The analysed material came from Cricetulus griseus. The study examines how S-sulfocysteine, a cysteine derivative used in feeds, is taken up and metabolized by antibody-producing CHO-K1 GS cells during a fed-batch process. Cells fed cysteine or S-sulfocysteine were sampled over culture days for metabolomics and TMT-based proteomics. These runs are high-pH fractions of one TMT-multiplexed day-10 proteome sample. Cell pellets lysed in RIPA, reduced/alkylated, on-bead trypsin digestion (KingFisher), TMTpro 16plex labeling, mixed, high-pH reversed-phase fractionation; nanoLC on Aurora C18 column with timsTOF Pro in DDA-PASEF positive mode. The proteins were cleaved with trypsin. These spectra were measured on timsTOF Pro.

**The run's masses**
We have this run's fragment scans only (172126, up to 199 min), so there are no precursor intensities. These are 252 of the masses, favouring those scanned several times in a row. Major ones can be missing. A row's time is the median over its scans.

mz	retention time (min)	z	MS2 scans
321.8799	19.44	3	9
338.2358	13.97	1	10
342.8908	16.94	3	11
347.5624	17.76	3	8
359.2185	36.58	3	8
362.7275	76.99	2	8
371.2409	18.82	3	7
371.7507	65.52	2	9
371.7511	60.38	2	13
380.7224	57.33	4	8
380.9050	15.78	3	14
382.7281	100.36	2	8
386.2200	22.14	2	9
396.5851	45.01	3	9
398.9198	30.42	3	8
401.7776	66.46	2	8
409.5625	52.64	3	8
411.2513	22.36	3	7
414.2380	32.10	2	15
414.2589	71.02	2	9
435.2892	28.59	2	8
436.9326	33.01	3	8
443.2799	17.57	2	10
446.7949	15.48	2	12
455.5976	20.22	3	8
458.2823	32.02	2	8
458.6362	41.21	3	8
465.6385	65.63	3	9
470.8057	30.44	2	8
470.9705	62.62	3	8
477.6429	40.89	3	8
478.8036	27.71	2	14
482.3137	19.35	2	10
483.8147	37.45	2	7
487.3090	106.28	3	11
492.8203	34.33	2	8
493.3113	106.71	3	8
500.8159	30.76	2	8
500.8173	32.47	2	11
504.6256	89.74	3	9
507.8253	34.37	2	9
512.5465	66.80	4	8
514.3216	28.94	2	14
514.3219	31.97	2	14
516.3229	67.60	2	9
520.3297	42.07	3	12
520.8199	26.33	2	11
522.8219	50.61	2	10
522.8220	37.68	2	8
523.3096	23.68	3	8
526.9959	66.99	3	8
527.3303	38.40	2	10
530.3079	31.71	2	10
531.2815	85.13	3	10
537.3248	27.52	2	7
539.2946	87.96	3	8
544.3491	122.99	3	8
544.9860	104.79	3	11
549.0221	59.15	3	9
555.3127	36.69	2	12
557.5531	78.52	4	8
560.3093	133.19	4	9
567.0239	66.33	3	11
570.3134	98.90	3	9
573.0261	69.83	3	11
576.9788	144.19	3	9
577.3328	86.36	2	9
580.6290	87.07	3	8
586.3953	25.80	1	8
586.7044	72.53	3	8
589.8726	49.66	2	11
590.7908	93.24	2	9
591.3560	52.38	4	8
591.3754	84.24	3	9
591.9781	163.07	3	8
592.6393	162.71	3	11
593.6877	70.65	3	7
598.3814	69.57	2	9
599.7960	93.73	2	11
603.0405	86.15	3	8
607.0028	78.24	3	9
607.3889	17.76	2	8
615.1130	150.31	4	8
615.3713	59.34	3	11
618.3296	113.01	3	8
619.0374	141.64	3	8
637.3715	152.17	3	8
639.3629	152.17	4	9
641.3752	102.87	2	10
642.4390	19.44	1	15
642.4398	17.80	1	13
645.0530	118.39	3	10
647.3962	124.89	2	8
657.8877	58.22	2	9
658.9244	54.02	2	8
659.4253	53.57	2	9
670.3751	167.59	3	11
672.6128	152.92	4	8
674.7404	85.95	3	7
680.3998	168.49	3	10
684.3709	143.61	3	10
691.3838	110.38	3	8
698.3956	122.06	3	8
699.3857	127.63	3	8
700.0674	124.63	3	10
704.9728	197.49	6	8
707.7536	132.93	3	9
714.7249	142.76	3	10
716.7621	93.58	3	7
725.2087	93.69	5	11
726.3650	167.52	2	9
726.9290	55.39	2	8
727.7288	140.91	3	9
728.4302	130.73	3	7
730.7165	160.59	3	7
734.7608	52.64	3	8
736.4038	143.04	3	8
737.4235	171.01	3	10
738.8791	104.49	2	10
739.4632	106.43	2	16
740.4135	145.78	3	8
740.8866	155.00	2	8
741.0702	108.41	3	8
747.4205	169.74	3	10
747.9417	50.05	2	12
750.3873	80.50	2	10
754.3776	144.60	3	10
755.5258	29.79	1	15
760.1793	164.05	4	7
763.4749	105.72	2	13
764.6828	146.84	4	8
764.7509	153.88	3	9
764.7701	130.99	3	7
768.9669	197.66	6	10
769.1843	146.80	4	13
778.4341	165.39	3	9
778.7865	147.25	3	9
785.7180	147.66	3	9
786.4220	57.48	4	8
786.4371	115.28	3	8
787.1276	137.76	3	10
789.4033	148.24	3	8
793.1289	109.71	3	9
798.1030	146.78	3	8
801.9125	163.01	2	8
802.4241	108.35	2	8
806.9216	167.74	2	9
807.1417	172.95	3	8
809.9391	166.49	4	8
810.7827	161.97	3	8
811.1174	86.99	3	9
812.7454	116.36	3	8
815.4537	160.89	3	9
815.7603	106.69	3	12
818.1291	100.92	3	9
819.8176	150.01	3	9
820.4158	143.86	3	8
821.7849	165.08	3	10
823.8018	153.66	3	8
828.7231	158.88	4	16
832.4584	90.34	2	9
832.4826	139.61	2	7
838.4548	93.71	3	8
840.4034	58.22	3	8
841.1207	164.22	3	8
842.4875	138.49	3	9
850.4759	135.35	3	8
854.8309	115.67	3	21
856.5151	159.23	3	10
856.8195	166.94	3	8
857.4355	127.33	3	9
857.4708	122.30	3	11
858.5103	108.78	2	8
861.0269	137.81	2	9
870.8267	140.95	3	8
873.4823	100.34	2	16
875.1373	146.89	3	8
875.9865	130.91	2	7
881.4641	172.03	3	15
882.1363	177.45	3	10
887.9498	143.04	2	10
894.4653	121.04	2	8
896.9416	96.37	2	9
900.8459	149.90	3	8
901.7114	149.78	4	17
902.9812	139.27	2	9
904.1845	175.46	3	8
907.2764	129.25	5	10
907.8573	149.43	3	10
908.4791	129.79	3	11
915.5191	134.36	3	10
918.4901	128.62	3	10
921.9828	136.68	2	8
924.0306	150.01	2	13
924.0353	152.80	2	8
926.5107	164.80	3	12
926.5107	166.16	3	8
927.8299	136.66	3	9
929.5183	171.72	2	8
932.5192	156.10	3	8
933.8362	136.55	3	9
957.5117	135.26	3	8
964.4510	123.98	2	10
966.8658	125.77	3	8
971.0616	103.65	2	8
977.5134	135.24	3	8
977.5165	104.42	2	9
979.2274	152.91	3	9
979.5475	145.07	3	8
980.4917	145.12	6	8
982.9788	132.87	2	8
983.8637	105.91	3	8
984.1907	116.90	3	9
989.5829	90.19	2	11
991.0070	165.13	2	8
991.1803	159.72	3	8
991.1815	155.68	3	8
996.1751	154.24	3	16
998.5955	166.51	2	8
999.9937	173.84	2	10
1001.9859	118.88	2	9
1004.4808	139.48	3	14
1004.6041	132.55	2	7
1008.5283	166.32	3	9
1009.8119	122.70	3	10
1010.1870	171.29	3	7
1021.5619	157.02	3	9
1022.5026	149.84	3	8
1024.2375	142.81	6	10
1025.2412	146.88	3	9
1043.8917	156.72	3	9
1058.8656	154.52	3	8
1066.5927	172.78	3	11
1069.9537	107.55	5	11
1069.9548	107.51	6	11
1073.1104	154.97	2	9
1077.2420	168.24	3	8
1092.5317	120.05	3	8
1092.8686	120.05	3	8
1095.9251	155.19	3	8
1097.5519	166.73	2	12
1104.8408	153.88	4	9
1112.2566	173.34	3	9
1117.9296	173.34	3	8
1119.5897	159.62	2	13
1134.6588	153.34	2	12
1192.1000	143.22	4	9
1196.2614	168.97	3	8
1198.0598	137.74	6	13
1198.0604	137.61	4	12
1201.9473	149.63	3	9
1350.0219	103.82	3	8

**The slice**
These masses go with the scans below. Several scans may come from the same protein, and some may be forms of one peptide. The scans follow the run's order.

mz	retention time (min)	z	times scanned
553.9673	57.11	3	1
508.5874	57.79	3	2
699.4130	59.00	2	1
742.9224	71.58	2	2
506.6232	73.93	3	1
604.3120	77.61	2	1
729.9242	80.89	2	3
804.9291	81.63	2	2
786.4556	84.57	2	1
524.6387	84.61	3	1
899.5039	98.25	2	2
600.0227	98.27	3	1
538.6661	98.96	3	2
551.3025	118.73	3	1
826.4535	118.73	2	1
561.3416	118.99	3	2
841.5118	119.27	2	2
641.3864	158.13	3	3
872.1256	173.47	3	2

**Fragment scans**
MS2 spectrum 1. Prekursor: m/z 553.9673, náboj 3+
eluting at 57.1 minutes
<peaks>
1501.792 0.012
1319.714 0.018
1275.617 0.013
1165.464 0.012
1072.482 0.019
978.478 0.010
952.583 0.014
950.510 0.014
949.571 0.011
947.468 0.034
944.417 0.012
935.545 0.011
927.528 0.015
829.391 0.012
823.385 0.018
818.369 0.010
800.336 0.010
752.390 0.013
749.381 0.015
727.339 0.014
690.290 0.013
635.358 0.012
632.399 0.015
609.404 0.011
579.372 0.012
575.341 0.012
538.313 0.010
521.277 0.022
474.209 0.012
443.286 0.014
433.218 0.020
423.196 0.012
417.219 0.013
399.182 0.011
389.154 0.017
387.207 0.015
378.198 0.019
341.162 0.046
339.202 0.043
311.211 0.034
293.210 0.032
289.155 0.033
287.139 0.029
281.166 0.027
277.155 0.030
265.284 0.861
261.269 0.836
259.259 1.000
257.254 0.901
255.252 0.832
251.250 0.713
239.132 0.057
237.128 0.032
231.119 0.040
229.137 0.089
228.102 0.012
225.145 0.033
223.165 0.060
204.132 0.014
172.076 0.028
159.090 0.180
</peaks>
Likeliest peptide: [+304.2071]-TDRWDSSGK[+304.2071] - 75% / something unlisted - 25%
Protein: Inositol polyphosphate 5-phosphatase OCRL (Ocrl, A0A8C2M2J4), if the peptide is right
Fragment matches: 159.090: Imm-W; 339.202: b3++; 978.478: b5

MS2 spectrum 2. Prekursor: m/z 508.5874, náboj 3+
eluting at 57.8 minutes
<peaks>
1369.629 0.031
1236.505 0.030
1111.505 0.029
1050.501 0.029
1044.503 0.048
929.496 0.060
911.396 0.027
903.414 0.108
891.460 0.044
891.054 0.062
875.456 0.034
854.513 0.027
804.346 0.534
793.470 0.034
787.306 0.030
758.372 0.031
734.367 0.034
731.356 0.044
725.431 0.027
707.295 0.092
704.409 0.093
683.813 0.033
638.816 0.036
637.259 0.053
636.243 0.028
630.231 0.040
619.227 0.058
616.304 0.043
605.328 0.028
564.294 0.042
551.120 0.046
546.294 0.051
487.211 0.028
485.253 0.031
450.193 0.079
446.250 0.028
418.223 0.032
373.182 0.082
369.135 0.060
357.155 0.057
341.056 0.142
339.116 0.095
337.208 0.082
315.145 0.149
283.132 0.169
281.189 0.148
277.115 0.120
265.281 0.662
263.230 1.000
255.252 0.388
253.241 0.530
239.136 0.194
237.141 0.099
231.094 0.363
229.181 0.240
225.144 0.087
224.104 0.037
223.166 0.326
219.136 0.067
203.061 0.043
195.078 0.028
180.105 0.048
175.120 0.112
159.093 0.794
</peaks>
Likeliest peptide: [+304.2071]-C[+57.0215]RVPAWC[+57.0215]DR - 90%
Protein: Inositol polyphosphate 5-phosphatase OCRL (Ocrl, A0A8C2M2J4)
Fragment matches: 159.093: Imm-W; 804.346: y6; 175.120: y1; 903.414: y7; 707.295: y5; 619.227: y4-NH3; 630.231: int(PAWC[+57.0215]D); 787.306: y6-NH3

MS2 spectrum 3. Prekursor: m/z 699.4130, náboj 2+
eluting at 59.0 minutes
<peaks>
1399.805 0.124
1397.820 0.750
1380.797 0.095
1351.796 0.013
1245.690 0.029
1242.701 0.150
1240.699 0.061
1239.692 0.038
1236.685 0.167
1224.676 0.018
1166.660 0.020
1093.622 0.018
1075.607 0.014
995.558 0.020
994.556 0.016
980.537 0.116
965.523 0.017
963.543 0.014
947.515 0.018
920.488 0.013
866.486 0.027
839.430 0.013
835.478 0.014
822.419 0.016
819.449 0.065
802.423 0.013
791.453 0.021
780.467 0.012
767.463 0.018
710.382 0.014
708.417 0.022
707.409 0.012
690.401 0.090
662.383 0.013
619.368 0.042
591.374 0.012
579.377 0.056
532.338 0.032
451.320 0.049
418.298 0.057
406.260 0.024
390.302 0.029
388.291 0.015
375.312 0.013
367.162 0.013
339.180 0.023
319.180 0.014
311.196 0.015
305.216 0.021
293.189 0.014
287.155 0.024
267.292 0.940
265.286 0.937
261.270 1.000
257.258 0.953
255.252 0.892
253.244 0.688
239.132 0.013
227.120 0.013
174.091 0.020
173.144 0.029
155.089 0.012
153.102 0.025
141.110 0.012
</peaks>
Likeliest peptide: [+304.2071]-INSAEQK[+304.2071] - 90%
Protein: IKBKB interacting protein (Ikbip, G3I2N0)
Fragment matches: 1397.820: parent; 980.537: y6; 690.401: b4; 819.449: b5; 418.298: b1; 579.377: y2; 451.320: y1; 619.368: b3; 532.338: b2; 390.302: a1; 866.486: y5; 708.417: y3; 791.453: a5; 947.515: b6; 802.423: b5-NH3; 591.374: a3

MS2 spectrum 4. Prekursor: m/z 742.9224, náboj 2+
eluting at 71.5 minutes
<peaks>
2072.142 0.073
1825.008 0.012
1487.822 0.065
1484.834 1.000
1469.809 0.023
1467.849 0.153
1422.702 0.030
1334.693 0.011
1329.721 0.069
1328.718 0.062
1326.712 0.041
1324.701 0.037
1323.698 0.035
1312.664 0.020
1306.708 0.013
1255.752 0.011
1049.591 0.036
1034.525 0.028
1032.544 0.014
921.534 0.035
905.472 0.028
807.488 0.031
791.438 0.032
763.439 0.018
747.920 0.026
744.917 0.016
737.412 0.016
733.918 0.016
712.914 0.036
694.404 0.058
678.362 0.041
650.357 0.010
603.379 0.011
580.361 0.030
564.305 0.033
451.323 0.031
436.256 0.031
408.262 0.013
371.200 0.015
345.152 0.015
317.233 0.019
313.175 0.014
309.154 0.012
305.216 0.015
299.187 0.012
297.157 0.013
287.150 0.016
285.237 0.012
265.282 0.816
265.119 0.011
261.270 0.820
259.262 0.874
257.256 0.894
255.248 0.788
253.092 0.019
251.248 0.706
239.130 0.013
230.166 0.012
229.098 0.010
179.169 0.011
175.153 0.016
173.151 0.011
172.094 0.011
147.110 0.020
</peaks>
Likeliest peptide: [+304.2071]-MQNLNEK[+304.2071] - 90%
Protein: IKBKB interacting protein (Ikbip, G3I2N0)
Fragment matches: 1484.834: parent; 694.404: y3; 678.362: b3; 1049.591: y6; 921.534: y5; 564.305: b2; 791.438: b4; 807.488: y4; 451.323: y1; 436.256: b1; 580.361: y2; 905.472: b5; 1034.525: b6; 763.439: a4; 733.918: parent-H2O++; 305.216: tag ion; 408.262: a1; 650.357: a3

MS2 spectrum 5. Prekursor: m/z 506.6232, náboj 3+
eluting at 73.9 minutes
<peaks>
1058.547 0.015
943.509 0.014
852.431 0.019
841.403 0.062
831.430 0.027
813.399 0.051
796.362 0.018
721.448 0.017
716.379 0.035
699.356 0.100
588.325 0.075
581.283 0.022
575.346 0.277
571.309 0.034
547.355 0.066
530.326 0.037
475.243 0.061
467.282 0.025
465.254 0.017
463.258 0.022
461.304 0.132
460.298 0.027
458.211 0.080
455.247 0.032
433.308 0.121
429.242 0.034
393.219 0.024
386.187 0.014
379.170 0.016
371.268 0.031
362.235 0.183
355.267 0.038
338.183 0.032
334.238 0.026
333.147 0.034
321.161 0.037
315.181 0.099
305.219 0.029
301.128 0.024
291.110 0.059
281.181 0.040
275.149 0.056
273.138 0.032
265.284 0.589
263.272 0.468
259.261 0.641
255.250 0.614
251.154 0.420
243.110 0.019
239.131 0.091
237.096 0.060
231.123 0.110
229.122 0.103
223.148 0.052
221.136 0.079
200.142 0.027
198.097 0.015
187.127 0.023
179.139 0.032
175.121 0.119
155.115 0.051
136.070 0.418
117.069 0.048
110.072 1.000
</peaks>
Likeliest peptide: [+304.2071]-GVNINQLHYR - 99%
Protein: Inositol polyphosphate 5-phosphatase OCRL (Ocrl, A0A8C2M2J4)
Fragment matches: 110.072: Imm-H; 575.346: b3; 362.235: b1; 461.304: b2; 433.308: a2; 175.121: y1; 699.356: y5-NH3; 458.211: y3-NH3; 588.325: y4; 547.355: a3; 475.243: y3; 813.399: y6-NH3; 716.379: y5; 338.183: y2; 334.238: a1; 943.509: y7

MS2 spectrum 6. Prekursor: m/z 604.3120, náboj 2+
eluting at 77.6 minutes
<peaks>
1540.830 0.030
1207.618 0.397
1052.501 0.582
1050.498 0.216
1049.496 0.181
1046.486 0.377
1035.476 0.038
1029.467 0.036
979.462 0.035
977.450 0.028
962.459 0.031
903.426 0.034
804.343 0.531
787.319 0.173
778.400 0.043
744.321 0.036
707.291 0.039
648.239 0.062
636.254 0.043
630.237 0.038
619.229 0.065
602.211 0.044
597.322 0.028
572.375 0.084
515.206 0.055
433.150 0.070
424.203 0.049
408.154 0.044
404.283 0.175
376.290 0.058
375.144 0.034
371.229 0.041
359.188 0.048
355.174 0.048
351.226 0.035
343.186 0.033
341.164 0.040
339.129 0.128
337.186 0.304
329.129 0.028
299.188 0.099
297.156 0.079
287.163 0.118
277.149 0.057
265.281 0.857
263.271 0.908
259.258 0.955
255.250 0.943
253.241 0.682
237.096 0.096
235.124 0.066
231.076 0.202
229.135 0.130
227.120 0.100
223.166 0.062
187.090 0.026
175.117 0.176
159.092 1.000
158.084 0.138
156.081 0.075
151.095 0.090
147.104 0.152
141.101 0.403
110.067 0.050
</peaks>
Compared with scan 2, this peptide measures about 316.13 Da lighter. Shared peaks include scan 2's y1, y5 and y6.
Likeliest peptide: [+304.2071]-VPAWC[+57.0215]DR - 95%
Protein: Inositol polyphosphate 5-phosphatase OCRL (Ocrl, A0A8C2M2J4)
Fragment matches: 159.092: Imm-W; 804.343: y6; 1207.618: parent; 175.117: y1; 404.283: b1; 787.319: y6-NH3; 572.375: b3; 433.150: y3-NH3; 619.229: y4-NH3; 376.290: a1; 515.206: int(PAWC[+57.0215]); 355.174: int(PAW); 636.254: y4; 707.291: y5; 630.237: int(PAWC[+57.0215]D)

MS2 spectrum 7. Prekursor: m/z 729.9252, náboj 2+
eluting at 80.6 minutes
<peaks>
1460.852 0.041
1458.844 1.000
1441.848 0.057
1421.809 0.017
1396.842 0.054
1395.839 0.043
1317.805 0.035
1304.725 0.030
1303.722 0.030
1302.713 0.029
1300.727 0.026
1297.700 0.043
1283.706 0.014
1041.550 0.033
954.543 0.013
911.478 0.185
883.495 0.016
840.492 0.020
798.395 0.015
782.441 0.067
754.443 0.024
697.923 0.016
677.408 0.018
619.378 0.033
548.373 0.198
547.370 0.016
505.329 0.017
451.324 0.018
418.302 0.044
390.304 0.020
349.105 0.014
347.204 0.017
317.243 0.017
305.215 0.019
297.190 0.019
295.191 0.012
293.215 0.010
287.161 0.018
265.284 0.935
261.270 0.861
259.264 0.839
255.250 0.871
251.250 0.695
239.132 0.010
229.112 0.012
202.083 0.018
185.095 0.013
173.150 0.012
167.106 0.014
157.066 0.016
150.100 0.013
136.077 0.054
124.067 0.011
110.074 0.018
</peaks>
Likeliest peptide: [+304.2071]-LSNYEPK[+304.2071] - 90%
Protein: IKBKB interacting protein (Ikbip, G3I2N0)
Fragment matches: 1458.844: parent; 548.373: y2; 911.478: b5; 782.441: b4; 136.077: Imm-Y; 418.302: b1; 619.378: b3; 1041.550: y6; 754.443: a4; 390.304: a1; 840.492: y4; 305.215: tag ion; 451.324: y1; 677.408: y3; 505.329: b2

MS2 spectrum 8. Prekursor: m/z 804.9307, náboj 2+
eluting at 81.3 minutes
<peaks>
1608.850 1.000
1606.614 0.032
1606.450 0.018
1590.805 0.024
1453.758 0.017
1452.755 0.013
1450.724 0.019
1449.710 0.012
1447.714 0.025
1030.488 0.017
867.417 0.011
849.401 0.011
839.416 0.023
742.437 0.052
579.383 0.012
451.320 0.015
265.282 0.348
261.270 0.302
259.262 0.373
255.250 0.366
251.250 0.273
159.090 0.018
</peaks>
Likeliest peptide: [+304.2071]-DSSSWYQK[+304.2071] - 90%
Protein: Inositol polyphosphate 5-phosphatase OCRL (Ocrl, A0A8C2M2J4)
Fragment matches: 1608.850: parent; 742.437: y3; 159.090: Imm-W; 1030.488: b6; 451.320: y1; 579.383: y2; 867.417: b5; 849.401: b5-H2O

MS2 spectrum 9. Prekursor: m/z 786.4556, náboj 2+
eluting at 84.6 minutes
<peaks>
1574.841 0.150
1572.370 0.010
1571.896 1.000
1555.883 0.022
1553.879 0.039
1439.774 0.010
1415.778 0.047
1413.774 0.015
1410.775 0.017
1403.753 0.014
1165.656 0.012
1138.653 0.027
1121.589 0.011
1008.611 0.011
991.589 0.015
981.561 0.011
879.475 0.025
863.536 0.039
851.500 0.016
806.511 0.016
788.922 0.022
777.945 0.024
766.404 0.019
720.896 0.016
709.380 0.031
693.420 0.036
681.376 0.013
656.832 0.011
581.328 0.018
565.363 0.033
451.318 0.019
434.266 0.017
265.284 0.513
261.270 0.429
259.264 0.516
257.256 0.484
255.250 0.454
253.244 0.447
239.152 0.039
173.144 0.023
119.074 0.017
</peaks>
Likeliest peptide: [+304.2071]-EFQGLQNK[+304.2071] - 90%
Protein: IKBKB interacting protein (Ikbip, G3I2N0)
Fragment matches: 1571.896: parent; 863.536: y5; 693.420: y3; 565.363: y2; 709.380: b3; 1138.653: y7; 879.475: b5; 777.945: parent-NH3++; 451.318: y1; 766.404: b4; 581.328: b2; 806.511: y4; 991.589: y6; 681.376: a3; 1121.589: b7

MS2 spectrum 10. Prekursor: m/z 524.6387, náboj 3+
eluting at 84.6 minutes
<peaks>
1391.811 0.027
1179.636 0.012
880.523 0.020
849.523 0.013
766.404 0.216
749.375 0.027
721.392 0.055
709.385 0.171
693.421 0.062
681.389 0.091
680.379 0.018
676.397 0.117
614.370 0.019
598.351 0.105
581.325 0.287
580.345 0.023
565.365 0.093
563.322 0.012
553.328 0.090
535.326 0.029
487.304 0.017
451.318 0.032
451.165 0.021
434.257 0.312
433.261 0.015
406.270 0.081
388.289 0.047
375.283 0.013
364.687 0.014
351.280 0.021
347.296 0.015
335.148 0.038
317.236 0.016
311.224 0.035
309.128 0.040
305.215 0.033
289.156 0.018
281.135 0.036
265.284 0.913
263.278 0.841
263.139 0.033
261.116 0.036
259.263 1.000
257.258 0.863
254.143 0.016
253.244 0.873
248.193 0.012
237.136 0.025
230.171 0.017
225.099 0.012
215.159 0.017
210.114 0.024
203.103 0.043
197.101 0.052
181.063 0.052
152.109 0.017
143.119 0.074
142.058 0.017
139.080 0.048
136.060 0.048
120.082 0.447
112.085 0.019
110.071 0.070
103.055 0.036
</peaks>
The same neutral mass as scan 9, at another charge and at about the same time. Recurring here: that scan's b2, b3, b4, y1, y2 and y3.
Likeliest peptide: [+304.2071]-EFQGLQNK[+304.2071] - 99%
Protein: IKBKB interacting protein (Ikbip, G3I2N0)
Fragment matches: 120.082: Imm-F; 434.257: b1; 581.325: b2; 766.404: b4; 709.385: b3; 676.397: y3-NH3; 565.365: y2; 681.389: a3; 553.328: a2; 693.421: y3; 305.215: tag ion; 451.318: y1; 749.375: b4-NH3

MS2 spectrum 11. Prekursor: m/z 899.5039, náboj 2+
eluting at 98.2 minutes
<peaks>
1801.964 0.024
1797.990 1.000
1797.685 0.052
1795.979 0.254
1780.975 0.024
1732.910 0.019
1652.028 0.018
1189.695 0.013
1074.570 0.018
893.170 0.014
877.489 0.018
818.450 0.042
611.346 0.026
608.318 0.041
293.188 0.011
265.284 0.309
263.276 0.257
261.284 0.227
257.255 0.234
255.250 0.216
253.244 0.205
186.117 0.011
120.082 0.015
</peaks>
Likeliest peptide: [+304.2071]-TSDPLQQIC[+57.0215]K[+304.2071] - 85% / something unlisted - 15%
Protein: Nuclear pore glycoprotein p62 (Nup62, G3I722)
Fragment matches: 818.450: b5; 608.318: b3; 611.346: y2; 1074.570: b7

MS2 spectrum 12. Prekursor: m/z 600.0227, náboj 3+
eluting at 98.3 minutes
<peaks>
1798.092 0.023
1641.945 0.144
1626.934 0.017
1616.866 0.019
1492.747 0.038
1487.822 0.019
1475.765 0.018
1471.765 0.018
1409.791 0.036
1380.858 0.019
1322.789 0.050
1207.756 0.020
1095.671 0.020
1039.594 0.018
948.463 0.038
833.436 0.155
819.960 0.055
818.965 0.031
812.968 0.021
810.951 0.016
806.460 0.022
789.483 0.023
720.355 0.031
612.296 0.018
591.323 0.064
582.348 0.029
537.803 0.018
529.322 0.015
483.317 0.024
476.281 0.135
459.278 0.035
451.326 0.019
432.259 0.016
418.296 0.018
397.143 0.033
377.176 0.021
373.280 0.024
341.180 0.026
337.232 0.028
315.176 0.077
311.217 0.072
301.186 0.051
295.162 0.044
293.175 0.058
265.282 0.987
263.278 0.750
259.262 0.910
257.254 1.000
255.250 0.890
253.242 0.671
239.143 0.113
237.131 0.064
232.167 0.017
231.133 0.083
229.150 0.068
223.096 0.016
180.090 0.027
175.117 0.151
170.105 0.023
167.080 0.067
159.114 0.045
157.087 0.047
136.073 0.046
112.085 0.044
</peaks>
Likeliest peptide: [+304.2071]-LK[+304.2071]DLEDSTLR - 90%
Protein: IKBKB interacting protein (Ikbip, G3I2N0)
Fragment matches: 833.436: y7; 175.117: y1; 476.281: y4; 1322.789: b6; 948.463: y8; 1409.791: b7; 720.355: y6; 483.317: b3++; 1207.756: b5; 418.296: b1

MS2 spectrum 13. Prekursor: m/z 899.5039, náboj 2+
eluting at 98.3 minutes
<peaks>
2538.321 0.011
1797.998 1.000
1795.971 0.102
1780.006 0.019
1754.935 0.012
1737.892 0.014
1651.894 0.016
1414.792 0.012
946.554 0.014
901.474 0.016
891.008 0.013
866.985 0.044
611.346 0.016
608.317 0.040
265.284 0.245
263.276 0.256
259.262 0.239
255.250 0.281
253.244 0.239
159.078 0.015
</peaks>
Likeliest peptide: [+304.2071]-TSDPLQQIC[+57.0215]K[+304.2071] - 50% / something unlisted - 50%
Protein: Nuclear pore glycoprotein p62 (Nup62, G3I722), if the peptide is right
Fragment matches: 1797.998: parent; 608.317: b3; 611.346: y2; 891.008: parent-NH3++

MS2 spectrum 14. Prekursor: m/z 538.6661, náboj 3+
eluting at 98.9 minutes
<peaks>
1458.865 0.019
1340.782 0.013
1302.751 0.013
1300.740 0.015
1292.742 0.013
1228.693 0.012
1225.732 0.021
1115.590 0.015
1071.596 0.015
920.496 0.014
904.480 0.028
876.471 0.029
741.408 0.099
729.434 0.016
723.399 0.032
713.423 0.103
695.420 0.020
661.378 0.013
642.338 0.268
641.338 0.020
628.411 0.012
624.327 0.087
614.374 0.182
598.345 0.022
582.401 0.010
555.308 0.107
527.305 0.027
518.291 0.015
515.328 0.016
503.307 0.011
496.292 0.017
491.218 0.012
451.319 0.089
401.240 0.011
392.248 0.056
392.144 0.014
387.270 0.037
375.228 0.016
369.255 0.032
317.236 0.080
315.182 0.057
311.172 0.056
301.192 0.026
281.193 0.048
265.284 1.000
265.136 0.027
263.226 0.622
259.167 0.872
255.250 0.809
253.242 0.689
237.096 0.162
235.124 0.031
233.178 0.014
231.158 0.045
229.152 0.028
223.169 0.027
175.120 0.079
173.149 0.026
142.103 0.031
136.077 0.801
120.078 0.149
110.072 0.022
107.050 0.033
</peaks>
Likeliest peptide: [+304.2071]-K[+304.2071]VFEDIVR - 90%
Protein: Inositol polyphosphate 5-phosphatase OCRL (Ocrl, A0A8C2M2J4)
Fragment matches: 614.374: b5++; 120.078: Imm-F; 175.120: y1; 387.270: y3; 369.255: b1++; 1340.782: b6

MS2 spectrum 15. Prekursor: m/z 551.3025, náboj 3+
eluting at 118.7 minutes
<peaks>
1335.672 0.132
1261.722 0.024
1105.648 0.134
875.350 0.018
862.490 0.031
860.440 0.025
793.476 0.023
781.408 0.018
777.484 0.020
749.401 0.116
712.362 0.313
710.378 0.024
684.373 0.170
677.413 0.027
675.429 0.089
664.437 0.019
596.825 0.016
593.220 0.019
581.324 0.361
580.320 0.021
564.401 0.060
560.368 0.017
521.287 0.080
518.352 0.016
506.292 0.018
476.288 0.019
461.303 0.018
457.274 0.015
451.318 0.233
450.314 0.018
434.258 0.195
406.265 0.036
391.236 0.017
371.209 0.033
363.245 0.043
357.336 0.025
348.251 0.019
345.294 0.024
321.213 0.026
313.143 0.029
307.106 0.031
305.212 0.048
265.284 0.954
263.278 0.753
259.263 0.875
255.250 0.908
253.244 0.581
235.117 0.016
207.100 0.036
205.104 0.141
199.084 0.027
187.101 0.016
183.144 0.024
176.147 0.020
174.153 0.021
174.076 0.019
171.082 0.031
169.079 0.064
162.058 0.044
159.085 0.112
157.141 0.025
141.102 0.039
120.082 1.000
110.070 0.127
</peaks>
Likeliest peptide: [+304.2071]-EFMFENVK[+304.2071] - 98%
Protein: Inositol polyphosphate 5-phosphatase OCRL (Ocrl, A0A8C2M2J4)
Fragment matches: 120.082: Imm-F; 581.324: b2; 712.362: b3; 451.318: y1; 434.258: b1; 684.373: a3; 305.212: tag ion; 406.265: a1; 793.476: y4; 664.437: y3

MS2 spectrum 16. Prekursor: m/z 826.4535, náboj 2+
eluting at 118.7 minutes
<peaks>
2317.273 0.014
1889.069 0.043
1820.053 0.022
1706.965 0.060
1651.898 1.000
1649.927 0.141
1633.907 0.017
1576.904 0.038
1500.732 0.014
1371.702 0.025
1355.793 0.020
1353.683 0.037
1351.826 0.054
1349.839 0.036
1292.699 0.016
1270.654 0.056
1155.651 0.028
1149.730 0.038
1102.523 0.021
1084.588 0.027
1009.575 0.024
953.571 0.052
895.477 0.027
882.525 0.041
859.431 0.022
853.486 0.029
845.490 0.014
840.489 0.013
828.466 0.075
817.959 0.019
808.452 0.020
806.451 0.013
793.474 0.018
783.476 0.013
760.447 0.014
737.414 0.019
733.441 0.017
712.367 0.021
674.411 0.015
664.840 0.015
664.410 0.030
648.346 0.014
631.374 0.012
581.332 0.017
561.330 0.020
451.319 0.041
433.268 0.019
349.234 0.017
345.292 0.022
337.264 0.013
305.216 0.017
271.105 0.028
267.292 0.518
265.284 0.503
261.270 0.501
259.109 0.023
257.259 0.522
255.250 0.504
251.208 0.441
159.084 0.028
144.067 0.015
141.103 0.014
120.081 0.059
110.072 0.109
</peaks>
The same neutral mass as scan 15, at another charge and at about the same time. The peaks in common include that scan's b2, b3, y1 and y4.
Likeliest peptide: [+304.2071]-EFMFENVK[+304.2071] - 90%
Protein: Inositol polyphosphate 5-phosphatase OCRL (Ocrl, A0A8C2M2J4)
Fragment matches: 1651.898: parent; 120.081: Imm-F; 451.319: y1; 859.431: b4; 712.367: b3; 1102.523: b6; 793.474: y4; 305.216: tag ion; 581.332: b2

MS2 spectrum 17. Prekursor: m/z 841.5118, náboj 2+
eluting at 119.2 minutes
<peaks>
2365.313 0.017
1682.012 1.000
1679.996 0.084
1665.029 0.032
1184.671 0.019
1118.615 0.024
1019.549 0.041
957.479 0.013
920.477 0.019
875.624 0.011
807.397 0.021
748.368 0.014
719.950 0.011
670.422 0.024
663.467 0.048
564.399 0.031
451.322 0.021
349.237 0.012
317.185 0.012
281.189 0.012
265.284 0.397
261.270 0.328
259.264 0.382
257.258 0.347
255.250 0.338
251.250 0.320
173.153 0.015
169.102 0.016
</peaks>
Likeliest peptide: [+304.2071]-MQNELVVLK[+304.2071] - 90%
Protein: IKBKB interacting protein (Ikbip, G3I2N0)
Fragment matches: 1682.012: parent; 663.467: y3; 1019.549: b6; 564.399: y2; 1118.615: b7; 807.397: b4; 451.322: y1; 920.477: b5; 875.624: y5

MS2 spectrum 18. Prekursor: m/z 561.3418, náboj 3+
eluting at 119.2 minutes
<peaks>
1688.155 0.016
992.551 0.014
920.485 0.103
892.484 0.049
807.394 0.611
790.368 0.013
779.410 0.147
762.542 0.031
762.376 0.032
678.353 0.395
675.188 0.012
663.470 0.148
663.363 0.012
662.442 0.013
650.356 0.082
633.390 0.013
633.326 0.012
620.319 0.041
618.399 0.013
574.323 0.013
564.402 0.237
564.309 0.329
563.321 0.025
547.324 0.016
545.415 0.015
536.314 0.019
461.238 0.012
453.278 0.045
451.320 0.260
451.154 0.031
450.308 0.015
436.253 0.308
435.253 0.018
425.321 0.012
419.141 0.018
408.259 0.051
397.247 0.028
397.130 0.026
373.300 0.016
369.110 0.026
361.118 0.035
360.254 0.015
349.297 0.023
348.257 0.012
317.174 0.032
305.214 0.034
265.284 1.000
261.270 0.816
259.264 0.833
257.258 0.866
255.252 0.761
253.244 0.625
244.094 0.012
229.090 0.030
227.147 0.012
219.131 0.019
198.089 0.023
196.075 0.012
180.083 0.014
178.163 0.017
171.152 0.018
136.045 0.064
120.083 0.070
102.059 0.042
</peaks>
The same neutral mass as scan 17, in a different charge state and at about the same time. The peaks in common include scan 17's b4, b5, y1, y2 and y3.
Likeliest peptide: [+304.2071]-MQNELVVLK[+304.2071] - 99%
Protein: IKBKB interacting protein (Ikbip, G3I2N0)
Fragment matches: 807.394: b4; 678.353: b3; 564.309: b2; 436.253: b1; 451.320: y1; 564.402: y2; 663.470: y3; 920.485: b5; 650.356: a3; 408.259: a1; 892.484: a5; 305.214: tag ion; 762.542: y4; 536.314: a2; 790.368: b4-NH3

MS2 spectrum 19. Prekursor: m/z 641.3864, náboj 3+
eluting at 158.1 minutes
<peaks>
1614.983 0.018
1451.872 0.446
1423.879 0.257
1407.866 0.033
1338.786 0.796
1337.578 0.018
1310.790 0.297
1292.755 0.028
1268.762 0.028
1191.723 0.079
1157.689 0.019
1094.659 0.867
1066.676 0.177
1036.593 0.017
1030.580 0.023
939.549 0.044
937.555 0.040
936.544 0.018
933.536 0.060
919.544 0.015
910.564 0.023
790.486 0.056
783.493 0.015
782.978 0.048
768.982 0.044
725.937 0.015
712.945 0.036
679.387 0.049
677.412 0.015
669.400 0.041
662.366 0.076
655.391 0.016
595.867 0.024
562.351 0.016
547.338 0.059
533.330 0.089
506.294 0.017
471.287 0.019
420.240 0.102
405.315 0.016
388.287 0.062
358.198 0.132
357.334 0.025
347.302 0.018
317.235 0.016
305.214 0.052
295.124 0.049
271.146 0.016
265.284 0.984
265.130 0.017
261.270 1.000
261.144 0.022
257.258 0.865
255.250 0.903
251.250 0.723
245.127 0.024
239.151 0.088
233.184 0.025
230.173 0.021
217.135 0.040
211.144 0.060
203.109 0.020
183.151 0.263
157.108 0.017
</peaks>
Likeliest peptide: no confident match

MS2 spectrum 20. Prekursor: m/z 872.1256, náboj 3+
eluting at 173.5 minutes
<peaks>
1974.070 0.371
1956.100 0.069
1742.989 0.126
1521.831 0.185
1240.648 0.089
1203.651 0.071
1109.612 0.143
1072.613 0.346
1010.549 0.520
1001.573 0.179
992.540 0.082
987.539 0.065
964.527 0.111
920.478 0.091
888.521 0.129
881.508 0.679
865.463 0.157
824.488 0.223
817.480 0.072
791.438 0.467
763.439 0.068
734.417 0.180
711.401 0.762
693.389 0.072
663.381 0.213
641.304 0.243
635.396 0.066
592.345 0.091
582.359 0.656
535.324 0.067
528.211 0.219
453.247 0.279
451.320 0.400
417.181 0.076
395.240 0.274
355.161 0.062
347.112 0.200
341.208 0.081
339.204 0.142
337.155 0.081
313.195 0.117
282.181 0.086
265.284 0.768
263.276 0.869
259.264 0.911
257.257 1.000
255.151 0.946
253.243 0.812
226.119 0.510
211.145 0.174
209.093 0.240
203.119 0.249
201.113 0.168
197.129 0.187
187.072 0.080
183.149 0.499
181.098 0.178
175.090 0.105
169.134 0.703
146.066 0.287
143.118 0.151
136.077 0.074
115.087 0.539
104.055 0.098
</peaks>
Likeliest peptide: [+42.0106]-MEPQLPVGAQPLAMVEGLEMK[+304.2071] - 99%
Protein: Inositol polyphosphate 5-phosphatase OCRL (Ocrl, A0A8C2M2J4)
Fragment matches: 711.401: y3; 881.508: y5; 582.359: y2; 1010.549: y6; 451.320: y1; 1974.070: y16; 453.247: int(PVGAQ); 824.488: y4; 528.211: b4; 1521.831: y11; 1109.612: y7; 339.204: int(PQL); 592.345: int(PQLPVG); 1240.648: y8; 282.181: int(PLA); 992.540: y6-H2O; 417.181: int(MVEG); 693.389: y3-H2O; 535.324: int(PQLPV); 987.539: y16++; 355.161: int(EPQ)

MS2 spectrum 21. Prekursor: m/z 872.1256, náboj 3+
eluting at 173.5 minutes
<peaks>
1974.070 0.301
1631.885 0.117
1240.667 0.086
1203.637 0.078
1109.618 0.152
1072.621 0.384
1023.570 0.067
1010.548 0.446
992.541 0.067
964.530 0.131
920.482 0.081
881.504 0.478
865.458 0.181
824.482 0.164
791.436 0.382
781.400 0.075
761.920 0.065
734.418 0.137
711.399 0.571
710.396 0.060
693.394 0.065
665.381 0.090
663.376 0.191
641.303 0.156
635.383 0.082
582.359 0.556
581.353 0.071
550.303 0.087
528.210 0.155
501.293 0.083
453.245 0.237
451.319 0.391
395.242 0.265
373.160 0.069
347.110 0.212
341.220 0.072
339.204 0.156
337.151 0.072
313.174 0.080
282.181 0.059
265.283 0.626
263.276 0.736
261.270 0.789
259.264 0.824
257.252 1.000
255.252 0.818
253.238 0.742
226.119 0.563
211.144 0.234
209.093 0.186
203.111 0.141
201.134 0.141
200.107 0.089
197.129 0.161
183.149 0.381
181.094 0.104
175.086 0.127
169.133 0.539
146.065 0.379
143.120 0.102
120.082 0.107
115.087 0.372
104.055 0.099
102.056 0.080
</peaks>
Same precursor as scan 20 and at about the same time. The peaks in common include scan 20's y2, y3, y4, y5, y6, y7, y8 and y16.
Likeliest peptide: [+42.0106]-MEPQLPVGAQPLAMVEGLEMK[+304.2071] - 99%
Protein: Inositol polyphosphate 5-phosphatase OCRL (Ocrl, A0A8C2M2J4)
Fragment matches: 711.399: y3; 582.359: y2; 881.504: y5; 1010.548: y6; 451.319: y1; 146.065: a1; 1974.070: y16; 453.245: int(PVGAQ); 824.482: y4; 339.204: int(PQL); 641.303: b5; 528.210: b4; 1109.618: y7; 1631.885: y12-H2O; 104.055: Imm-M; 1240.667: y8; 102.056: Imm-E; 992.541: y6-H2O; 693.394: y3-H2O; 282.181: int(PLA)

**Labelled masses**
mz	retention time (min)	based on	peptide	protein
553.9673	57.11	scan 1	[+304.2071]-TDRWDSSGK[+304.2071] (uncertain)	Ocrl, if the peptide is right
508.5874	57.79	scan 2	[+304.2071]-C[+57.0215]RVPAWC[+57.0215]DR	Ocrl
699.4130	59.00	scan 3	[+304.2071]-INSAEQK[+304.2071]	Ikbip
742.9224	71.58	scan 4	[+304.2071]-MQNLNEK[+304.2071]	Ikbip
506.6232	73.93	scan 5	[+304.2071]-GVNINQLHYR	Ocrl
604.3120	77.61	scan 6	[+304.2071]-VPAWC[+57.0215]DR	Ocrl
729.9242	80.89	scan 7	[+304.2071]-LSNYEPK[+304.2071]	Ikbip
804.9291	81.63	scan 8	[+304.2071]-DSSSWYQK[+304.2071]	Ocrl
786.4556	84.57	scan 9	[+304.2071]-EFQGLQNK[+304.2071]	Ikbip
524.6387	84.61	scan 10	[+304.2071]-EFQGLQNK[+304.2071]	Ikbip
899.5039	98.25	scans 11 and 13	[+304.2071]-TSDPLQQIC[+57.0215]K[+304.2071]	Nup62
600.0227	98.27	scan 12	[+304.2071]-LK[+304.2071]DLEDSTLR	Ikbip
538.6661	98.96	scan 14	[+304.2071]-K[+304.2071]VFEDIVR	Ocrl
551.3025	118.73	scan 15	[+304.2071]-EFMFENVK[+304.2071]	Ocrl
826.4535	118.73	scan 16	[+304.2071]-EFMFENVK[+304.2071]	Ocrl
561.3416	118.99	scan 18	[+304.2071]-MQNELVVLK[+304.2071]	Ikbip
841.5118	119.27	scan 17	[+304.2071]-MQNELVVLK[+304.2071]	Ikbip
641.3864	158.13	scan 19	unknown	-
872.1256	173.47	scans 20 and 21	[+42.0106]-MEPQLPVGAQPLAMVEGLEMK[+304.2071]	Ocrl

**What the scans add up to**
- Scans 2, 5, 6, 8, 14, 15, 16, 20 and 21: 7 peptides of Inositol polyphosphate 5-phosphatase OCRL (Ocrl, A0A8C2M2J4). These scans cover residues 1-21, 128-135, 491-499, 504-513, 544-551 and 570-577 of its 900 residues. Scan 1 may belong here too.
- Scans 3, 4, 7, 9, 10, 12, 17 and 18: 6 peptides of IKBKB interacting protein (Ikbip, G3I2N0). These scans cover residues 82-89, 142-148, 185-191, 199-208, 256-262 and 334-342 of its 373 residues.